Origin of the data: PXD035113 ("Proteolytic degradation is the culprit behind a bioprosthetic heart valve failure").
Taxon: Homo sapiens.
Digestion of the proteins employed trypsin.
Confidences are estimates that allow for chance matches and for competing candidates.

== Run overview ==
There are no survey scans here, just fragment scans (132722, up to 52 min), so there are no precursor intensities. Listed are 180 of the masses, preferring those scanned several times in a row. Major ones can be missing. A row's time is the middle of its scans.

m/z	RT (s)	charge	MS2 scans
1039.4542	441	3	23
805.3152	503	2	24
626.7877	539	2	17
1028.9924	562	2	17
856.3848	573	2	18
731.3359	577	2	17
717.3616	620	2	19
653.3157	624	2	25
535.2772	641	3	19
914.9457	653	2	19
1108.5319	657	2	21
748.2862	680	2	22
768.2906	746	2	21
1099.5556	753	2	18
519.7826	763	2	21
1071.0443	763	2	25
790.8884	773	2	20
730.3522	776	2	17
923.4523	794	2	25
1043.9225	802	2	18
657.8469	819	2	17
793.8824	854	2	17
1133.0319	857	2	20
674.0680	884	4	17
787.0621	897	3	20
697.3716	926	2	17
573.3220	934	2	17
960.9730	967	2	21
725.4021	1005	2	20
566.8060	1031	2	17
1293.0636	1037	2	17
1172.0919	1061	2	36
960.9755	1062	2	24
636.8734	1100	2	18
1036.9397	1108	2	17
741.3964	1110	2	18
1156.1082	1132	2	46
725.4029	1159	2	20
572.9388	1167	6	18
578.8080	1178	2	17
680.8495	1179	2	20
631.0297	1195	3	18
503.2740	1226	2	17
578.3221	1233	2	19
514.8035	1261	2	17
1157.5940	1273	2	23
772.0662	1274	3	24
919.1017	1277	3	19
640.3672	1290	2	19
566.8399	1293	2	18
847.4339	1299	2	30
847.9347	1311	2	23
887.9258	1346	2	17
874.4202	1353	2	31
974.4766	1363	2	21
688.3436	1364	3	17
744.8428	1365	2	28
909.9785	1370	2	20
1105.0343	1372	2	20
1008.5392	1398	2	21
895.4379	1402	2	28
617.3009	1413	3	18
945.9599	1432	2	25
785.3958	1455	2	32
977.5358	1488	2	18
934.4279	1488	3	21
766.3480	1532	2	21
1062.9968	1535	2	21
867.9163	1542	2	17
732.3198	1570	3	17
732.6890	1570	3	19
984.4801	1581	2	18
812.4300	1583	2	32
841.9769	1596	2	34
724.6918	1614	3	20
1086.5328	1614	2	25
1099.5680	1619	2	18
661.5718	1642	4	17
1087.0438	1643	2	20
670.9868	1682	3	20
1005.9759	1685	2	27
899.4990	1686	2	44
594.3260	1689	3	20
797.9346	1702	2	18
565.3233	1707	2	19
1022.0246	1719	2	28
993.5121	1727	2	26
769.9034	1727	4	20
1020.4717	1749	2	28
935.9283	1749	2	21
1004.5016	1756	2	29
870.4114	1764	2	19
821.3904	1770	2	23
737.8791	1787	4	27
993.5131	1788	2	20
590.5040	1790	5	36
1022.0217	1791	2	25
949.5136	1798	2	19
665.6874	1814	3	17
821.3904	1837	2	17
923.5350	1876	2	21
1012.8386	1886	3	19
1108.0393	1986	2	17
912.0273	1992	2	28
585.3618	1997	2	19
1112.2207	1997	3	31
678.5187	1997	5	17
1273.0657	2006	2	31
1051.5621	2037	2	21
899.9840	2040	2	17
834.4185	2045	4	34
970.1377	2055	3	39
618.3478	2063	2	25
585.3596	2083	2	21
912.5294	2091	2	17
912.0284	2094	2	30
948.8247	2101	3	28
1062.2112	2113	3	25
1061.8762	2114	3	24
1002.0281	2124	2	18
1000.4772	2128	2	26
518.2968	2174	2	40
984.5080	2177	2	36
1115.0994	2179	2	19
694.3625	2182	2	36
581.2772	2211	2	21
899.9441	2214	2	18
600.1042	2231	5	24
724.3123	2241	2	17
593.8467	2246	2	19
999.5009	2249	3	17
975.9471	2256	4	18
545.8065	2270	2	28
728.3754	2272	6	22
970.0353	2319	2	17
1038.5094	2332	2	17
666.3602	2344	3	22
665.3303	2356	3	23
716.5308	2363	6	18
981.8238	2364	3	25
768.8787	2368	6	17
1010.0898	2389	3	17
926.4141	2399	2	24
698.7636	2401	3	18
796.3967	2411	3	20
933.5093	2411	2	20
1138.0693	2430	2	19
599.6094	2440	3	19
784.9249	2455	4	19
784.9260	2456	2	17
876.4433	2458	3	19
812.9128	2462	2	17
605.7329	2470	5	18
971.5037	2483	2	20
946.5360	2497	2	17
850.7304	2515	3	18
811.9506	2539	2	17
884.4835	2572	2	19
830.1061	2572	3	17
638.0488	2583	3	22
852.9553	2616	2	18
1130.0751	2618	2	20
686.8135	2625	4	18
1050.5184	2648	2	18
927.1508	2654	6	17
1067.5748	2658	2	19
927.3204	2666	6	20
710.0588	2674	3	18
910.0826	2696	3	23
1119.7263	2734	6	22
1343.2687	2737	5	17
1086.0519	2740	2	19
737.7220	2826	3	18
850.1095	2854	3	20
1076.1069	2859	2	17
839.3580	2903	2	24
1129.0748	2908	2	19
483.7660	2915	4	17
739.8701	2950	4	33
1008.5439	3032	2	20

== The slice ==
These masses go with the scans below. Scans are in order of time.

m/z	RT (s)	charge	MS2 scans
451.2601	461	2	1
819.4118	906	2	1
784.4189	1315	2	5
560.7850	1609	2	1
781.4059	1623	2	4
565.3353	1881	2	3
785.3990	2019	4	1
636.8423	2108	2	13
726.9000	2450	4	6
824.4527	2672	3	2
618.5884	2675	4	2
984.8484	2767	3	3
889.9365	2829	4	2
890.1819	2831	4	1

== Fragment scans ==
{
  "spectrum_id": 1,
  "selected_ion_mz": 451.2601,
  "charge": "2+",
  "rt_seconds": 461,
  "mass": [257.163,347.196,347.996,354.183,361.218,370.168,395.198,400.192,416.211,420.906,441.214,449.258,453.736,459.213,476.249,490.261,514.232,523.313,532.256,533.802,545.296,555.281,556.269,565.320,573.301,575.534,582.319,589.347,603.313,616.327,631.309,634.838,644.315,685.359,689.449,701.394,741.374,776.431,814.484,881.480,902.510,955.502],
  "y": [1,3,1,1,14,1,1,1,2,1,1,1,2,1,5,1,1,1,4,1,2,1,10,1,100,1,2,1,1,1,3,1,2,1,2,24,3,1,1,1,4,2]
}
Possible identities:
* SLKPDSVR 99%
Labelled peaks:
y5: 573.301
y6: 701.394
y3: 361.218
y5-17: 556.269
y4: 476.249
y4-17: 459.213
y5-18: 555.281
y7: 814.484
y2-17: 257.163

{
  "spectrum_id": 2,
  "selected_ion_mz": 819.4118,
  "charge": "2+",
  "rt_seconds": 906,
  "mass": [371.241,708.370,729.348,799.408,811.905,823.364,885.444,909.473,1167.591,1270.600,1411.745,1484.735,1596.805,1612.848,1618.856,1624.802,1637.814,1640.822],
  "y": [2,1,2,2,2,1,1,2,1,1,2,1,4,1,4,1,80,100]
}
Possible identities:
* LRTEGD[Carbamidomethyl]GVYTLNDK 15%
* LRTE[Carbamidomethyl]GDGVYTLNDK 15%
* [Carbamidomethyl]-LRTEGDGVYTLNDK 5%
Labelled peaks, assuming the first:
prec: 1637.814
b6: 729.348
b3: 371.241
y8: 909.473
b8: 885.444

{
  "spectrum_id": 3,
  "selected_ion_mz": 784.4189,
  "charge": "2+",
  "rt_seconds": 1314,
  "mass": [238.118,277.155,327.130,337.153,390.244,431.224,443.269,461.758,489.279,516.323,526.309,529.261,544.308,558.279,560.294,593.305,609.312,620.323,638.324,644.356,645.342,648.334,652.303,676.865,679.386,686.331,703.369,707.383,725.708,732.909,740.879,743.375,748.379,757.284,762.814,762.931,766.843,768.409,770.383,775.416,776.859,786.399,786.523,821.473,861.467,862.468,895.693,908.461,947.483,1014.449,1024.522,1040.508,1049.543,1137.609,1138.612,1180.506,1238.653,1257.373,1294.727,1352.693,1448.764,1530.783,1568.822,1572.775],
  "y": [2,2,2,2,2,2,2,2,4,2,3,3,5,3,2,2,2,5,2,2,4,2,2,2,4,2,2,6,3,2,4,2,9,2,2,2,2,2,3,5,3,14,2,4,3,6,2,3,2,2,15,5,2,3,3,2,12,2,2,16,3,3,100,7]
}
Possible identities:
* SKNTLYLQMNSLR 99%
Labelled peaks:
y11: 1352.693
y8: 1024.522
y10: 1238.653
y6: 748.379
b6: 707.383
b5: 544.308
prec-18(2+): 775.416
y5: 620.323
y4: 489.279
y7: 861.467
y9 iso1: 1138.612
y9: 1137.609
y11(2+): 676.865
y9-18(2+): 560.294
b4: 431.224

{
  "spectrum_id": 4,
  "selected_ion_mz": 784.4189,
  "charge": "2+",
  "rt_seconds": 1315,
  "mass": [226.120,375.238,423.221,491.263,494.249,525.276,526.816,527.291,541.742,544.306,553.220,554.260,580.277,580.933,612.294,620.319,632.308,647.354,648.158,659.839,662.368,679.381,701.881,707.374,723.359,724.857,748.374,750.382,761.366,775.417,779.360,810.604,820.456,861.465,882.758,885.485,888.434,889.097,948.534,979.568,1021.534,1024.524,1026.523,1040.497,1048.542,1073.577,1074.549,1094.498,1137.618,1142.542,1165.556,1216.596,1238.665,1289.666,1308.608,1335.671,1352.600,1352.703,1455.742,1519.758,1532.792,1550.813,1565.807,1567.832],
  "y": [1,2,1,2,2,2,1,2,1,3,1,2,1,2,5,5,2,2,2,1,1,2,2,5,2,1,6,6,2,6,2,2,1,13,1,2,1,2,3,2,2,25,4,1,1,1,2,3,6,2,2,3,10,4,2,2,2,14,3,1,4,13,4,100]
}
Same precursor as scan 3 and at about the same time. The peaks in common include that scan's b6, y5, y6, y7, y8, y9, y10 and y11.
Possible identities:
* SKNTLYLQMNSLR 99%
Labelled peaks:
prec: 1567.832
y8: 1024.524
y11: 1352.703
y7: 861.465
y10: 1238.665
y9: 1137.618
y6: 748.374
prec-18(2+): 775.417
b6: 707.374
y5: 620.319
b5: 544.306
b5-17: 527.291
a6: 679.381
y3: 375.238
b11-17(2+): 632.308
y11-17: 1335.671
b7: 820.456

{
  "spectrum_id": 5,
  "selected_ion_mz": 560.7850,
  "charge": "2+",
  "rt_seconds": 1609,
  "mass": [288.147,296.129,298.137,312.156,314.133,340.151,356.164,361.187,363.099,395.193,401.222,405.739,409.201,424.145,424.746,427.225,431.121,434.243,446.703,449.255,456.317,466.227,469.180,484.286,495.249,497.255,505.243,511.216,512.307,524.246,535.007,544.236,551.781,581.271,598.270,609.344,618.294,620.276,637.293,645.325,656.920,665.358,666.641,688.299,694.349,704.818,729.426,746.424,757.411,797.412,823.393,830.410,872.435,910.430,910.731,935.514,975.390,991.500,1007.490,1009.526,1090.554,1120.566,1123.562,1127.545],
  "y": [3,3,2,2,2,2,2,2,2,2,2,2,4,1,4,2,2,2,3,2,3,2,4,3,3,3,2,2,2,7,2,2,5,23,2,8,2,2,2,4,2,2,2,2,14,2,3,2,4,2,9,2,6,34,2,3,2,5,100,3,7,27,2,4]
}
Possible identities:
* IPSELGYGER 99%
Labelled peaks:
y9: 1007.490
y8: 910.430
prec: 1120.566
y5: 581.271
y6: 694.349
y7: 823.393
y4: 524.246
prec-18(2+): 551.781
b4-18: 409.201
y8-18(2+): 446.703
b4: 427.225
y3: 361.187

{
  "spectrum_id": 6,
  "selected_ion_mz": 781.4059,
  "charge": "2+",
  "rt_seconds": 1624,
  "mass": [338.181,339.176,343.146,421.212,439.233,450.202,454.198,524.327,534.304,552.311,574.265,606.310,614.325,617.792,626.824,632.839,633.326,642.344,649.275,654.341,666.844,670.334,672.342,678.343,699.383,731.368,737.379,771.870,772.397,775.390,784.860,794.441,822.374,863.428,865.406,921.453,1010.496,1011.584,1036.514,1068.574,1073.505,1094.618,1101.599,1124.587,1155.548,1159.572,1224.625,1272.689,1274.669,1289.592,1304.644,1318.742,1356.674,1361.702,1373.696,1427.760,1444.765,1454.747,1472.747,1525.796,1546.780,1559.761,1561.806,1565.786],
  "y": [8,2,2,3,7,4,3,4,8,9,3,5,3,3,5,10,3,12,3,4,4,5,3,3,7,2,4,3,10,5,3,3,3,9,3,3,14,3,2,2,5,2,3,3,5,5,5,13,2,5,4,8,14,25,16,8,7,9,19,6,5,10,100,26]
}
Possible identities:
* SLHTLFGDKLC[Carbamidomethyl]TVA 99%
Labelled peaks:
prec: 1561.806
y12: 1361.702
b13: 1472.747
b12: 1373.696
y9: 1010.496
b12-17: 1356.674
prec-18(2+): 772.397
b13-18: 1454.747
y8: 863.428
b5: 552.311
b5-18: 534.304
b3: 338.181
b4: 439.233
b6: 699.383
a13: 1444.765
y11: 1224.625
y4: 450.202
b4-18: 421.212
y12-18(2+): 672.342
b12-18(2+): 678.343

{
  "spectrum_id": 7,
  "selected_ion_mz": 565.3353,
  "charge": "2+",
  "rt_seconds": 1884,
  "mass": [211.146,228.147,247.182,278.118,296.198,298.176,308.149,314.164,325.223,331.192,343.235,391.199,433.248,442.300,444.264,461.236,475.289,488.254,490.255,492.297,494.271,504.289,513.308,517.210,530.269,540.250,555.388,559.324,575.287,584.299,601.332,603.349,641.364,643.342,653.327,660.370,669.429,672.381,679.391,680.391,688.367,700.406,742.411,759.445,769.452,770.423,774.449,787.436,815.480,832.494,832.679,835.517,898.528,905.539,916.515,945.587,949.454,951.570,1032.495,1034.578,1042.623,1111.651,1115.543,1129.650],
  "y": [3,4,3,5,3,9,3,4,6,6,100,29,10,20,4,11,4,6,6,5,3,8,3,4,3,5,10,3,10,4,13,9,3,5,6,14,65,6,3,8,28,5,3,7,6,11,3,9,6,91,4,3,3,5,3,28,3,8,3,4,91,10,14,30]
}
Possible identities:
* SPIYNLVPVK 99%
Labelled peaks:
y3: 343.235
y7: 832.494
y9: 1042.623
y6: 669.429
int(IYN): 391.199
y8: 945.587
b6: 688.367
y4: 442.300
a6: 660.370
int(PIYNL): 601.332
b4: 461.236
b5: 575.287
y5: 555.388
a4: 433.248
b7: 787.436
b3: 298.176
a7: 759.445
y3-18: 325.223
int(PIYN): 488.254
int(PIYNLV): 700.406
int(PI): 211.146
int(VPV): 296.198
y9-17(2+): 513.308

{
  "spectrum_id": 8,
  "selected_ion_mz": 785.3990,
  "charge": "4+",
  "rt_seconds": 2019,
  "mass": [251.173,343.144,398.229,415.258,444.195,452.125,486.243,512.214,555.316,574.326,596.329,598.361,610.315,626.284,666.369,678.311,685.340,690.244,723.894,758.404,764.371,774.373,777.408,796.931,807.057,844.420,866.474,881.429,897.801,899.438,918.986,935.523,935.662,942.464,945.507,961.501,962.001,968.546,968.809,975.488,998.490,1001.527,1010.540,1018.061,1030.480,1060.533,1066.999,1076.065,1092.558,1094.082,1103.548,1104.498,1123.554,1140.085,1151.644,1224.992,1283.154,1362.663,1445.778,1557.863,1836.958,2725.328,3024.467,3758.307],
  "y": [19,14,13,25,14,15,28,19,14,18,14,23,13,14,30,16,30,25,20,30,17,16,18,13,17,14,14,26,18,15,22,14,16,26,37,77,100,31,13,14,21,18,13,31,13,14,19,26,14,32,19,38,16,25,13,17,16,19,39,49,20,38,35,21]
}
Possible identities:
* VTITC[Carbamidomethyl]QASQDISNYLNWYQQKPGKAPK 60%
Labelled peaks:
y16(2+) iso1: 962.001
y16(2+): 961.501
y13: 1557.863
b10: 1104.498
y17(2+): 1018.061
b6-18: 685.340
y24(3+): 942.464
b4: 415.258
y23(2+): 1362.663
b7: 774.373

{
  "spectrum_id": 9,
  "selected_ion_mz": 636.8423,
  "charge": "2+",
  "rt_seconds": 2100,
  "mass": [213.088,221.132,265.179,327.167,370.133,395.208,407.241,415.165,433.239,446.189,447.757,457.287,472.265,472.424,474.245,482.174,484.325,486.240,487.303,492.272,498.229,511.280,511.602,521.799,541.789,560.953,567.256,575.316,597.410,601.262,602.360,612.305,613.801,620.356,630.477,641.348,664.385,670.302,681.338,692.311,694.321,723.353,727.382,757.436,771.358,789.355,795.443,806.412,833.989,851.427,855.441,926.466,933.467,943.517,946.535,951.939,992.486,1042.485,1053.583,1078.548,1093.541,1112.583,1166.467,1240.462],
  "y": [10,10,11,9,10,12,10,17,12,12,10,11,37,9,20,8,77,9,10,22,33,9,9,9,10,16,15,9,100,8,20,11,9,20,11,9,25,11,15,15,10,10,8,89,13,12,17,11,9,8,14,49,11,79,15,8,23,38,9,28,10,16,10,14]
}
Possible identities:
* ETVWC[Carbamidomethyl]LPVLR 99%
Labelled peaks:
y5: 597.410
y6: 757.436
y7: 943.517
y4: 484.325
y7(2+): 472.265
b4-18: 498.229
b6-18: 771.358
int(VWC[Carbamidomethyl]): 446.189
b6: 789.355
b2-18: 213.088
y8(2+): 521.799

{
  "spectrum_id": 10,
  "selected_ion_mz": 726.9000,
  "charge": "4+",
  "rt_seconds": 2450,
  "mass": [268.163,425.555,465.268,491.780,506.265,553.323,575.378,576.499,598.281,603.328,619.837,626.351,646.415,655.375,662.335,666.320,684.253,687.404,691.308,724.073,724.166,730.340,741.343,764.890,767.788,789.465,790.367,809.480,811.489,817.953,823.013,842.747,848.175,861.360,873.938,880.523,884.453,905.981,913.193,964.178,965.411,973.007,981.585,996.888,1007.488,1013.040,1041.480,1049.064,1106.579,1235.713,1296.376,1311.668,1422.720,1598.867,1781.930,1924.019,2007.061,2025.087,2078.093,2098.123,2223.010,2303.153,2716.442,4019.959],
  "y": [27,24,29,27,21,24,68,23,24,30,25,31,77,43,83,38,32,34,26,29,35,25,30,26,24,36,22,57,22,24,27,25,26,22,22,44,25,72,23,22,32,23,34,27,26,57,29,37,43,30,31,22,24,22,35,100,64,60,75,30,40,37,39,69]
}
Possible identities:
* ASSFLGEKASAGLLGAHAAAITAYALTLTK 60%
Labelled peaks:
b21: 1924.019
y6: 646.415
b23-18: 2078.093
b20(2+): 905.981
y5: 575.378
b22-18: 2007.061
b22: 2025.087
b22(2+): 1013.040
y7: 809.480
y8: 880.523
b5: 506.265

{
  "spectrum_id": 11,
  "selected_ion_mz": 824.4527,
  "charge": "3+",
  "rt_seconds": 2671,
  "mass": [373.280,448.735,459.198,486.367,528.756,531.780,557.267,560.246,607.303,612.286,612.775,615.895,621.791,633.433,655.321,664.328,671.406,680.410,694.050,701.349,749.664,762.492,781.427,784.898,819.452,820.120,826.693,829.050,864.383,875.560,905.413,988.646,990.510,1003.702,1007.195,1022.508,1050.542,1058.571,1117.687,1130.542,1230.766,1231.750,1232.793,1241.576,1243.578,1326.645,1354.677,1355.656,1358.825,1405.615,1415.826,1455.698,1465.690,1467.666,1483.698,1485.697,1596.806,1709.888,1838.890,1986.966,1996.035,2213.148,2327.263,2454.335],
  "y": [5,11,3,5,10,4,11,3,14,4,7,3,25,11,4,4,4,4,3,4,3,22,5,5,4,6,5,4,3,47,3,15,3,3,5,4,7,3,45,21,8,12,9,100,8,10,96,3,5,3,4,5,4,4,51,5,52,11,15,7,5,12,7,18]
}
Possible identities:
* KPLHYAADC[Carbamidomethyl]GQLEILEFLLLK 99%
Labelled peaks:
b11: 1241.576
b12: 1354.677
b14: 1596.806
b13: 1483.698
y7: 875.560
y9: 1117.687
b16: 1838.890
y8: 988.646
y5: 633.433
b10(2+): 557.267
b15: 1709.888
b8(2+): 448.735
b9(2+): 528.756
y10: 1230.766
b11-17(2+): 612.775
y17: 1996.035
a13: 1455.698
y3: 373.280
y11: 1358.825
b7: 781.427
y4: 486.367
y12: 1415.826
b13-18: 1465.690
b11-18(2+): 612.286
y11-17(2+): 671.406
y10(2+): 615.895

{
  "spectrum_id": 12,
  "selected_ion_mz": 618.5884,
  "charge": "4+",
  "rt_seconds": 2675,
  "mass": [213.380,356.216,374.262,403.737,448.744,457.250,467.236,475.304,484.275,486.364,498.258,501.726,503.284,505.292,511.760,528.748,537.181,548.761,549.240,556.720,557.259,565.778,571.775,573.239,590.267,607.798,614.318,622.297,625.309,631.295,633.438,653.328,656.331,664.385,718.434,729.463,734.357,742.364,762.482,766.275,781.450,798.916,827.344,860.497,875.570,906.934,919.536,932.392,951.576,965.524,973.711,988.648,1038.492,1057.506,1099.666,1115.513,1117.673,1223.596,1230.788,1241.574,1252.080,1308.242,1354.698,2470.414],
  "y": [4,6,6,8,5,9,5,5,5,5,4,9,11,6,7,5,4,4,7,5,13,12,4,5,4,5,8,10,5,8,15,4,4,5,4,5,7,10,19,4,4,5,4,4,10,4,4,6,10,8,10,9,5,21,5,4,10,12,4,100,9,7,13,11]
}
Same neutral mass as scan 11, at another charge and at about the same time. The peaks in common include scan 11's b10(2+), b11, y4, y5, y7, y8, y9 and y10.
Possible identities:
* KPLHYAADC[Carbamidomethyl]GQLEILEFLLLK 99%
Labelled peaks:
b11: 1241.574
y6: 762.482
y5: 633.438
b10(2+): 557.259
b13(2+): 742.364
y7: 875.570
y9: 1117.673
y8: 988.648
y9-18: 1099.666
b9-18: 1038.492
b9(2+): 528.748
y4: 486.364
b8(2+): 448.744
b7: 781.450
b10-17(2+): 548.761
y10: 1230.788

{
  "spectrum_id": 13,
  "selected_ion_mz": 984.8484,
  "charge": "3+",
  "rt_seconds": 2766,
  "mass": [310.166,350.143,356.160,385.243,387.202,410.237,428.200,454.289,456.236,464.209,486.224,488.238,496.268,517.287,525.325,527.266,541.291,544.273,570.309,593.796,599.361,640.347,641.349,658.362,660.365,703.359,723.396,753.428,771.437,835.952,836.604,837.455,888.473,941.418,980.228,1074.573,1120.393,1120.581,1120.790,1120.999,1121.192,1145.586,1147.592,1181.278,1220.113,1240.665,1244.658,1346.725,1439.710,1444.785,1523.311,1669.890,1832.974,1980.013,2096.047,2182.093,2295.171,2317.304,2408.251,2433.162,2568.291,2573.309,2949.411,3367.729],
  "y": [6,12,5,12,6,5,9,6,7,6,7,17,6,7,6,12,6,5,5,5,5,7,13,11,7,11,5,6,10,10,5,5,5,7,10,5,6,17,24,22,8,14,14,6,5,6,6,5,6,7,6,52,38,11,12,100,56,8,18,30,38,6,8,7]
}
Possible identities:
* ATLVC[Carbamidomethyl]LISDFYPGAVTVAWK[Carbamidomethyl]ADSSPVK 85%
Labelled peaks:
y20: 2182.093
y21: 2295.171
y16: 1669.890
y23: 2568.291
y17: 1832.974
y22: 2408.251
b10: 1120.581
y10: 1145.586
b4: 385.243
b5-18: 527.266
y18: 1980.013
b6: 658.362
y7: 703.359
b7: 771.437
y13: 1444.785
b6-18: 640.347
y11: 1244.658
b7-18: 753.428
y8: 888.473
y9: 1074.573

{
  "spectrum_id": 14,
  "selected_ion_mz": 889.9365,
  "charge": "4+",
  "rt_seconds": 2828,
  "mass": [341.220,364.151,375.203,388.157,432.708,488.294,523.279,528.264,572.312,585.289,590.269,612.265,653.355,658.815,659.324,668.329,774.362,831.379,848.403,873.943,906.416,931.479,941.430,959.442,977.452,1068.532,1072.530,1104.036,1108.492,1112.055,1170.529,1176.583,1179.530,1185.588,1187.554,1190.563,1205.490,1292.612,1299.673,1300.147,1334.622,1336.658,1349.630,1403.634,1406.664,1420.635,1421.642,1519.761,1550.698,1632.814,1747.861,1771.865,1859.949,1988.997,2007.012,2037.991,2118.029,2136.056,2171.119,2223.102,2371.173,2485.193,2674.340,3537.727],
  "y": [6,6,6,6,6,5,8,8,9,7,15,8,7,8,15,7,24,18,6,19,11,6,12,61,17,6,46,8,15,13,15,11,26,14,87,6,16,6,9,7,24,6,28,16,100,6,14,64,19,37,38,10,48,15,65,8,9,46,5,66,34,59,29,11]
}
Possible identities:
* KLDTNSDGQLDFSEFLNLIGGLAMAC[Carbamidomethyl]HDSFLK 99%
Labelled peaks:
y13: 1406.664
b11: 1187.554
y20: 2223.102
y18: 2007.012
y14: 1519.761
b9: 959.442
y22: 2485.193
y17: 1859.949
y19: 2136.056
b10: 1072.530
y15: 1632.814
y12: 1349.630
y10: 1179.530
b7: 774.362
b12: 1334.622
y16(2+): 873.943
b14: 1550.698
b8: 831.379
y8: 977.452
b13-18: 1403.634
y18-18: 1988.997
y9: 1108.492
y10(2+): 590.269
b11-17: 1170.529
b13: 1421.642
y21(2+): 1185.588
y20(2+): 1112.055
b9-18: 941.430
y7: 906.416
y21-18(2+): 1176.583
b5: 572.312
y19-18: 2118.029
b18: 2037.991
b12-18(2+): 658.815
int(FSE): 364.151
int(FLN): 375.203
y19(2+): 1068.532
y11: 1292.612
int(LNL): 341.220

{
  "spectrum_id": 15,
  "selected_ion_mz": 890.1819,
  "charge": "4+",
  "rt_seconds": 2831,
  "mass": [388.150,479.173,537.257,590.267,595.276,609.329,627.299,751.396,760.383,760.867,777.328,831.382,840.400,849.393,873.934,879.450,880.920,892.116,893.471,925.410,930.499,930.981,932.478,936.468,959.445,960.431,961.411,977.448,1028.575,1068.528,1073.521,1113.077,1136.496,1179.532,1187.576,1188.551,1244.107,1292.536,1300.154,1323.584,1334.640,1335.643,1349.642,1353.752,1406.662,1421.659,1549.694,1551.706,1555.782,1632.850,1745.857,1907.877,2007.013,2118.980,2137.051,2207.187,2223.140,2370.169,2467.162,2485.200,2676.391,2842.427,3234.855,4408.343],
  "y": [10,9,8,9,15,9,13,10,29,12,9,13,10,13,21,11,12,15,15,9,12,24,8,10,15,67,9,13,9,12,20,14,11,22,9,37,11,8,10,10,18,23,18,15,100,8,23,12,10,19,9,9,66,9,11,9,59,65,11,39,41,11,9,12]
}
Possible identities:
* KLDTNSDGQ[Deamidated]LDFSEFLNLIGGLAMAC[Carbamidomethyl]HDSFLK 35%
* KLDTNSDGQLDFSEFLNLIGGLAMAC[Carbamidomethyl]HDSFLK selected as M+1 35%
* KLDTN[Deamidated]SDGQLDFSEFLNLIGGLAMAC[Carbamidomethyl]HDSFLK 15%
Labelled peaks, assuming the first:
y13: 1406.662
b9: 960.431
y18: 2007.013
y21: 2370.169
y22: 2485.200
b11: 1188.551
y14(2+): 760.383
y10: 1179.532
y16(2+): 873.934
b10: 1073.521
y15: 1632.850
y12: 1349.642
y8-18: 959.445
b8: 831.382
y8: 977.448
b14: 1551.706
y19(2+): 1068.528
y22-18: 2467.162
y10(2+): 590.267
y5: 609.329
b17-18: 1907.877
b10(2+): 537.257

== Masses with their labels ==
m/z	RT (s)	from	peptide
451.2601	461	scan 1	SLKPDSVR
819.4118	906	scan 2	LRTEGD[Carbamidomethyl]GVYTLNDK (only a guess)
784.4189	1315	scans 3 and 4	SKNTLYLQMNSLR
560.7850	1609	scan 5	IPSELGYGER
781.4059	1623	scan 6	SLHTLFGDKLC[Carbamidomethyl]TVA
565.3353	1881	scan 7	SPIYNLVPVK
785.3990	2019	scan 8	VTITC[Carbamidomethyl]QASQDISNYLNWYQQKPGKAPK (uncertain)
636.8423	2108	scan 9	ETVWC[Carbamidomethyl]LPVLR
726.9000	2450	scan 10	ASSFLGEKASAGLLGAHAAAITAYALTLTK (uncertain)
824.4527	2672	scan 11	KPLHYAADC[Carbamidomethyl]GQLEILEFLLLK
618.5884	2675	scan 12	KPLHYAADC[Carbamidomethyl]GQLEILEFLLLK
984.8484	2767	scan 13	ATLVC[Carbamidomethyl]LISDFYPGAVTVAWK[Carbamidomethyl]ADSSPVK
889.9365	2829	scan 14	KLDTNSDGQLDFSEFLNLIGGLAMAC[Carbamidomethyl]HDSFLK
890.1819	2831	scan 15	KLDTNSDGQ[Deamidated]LDFSEFLNLIGGLAMAC[Carbamidomethyl]HDSFLK (modification uncertain)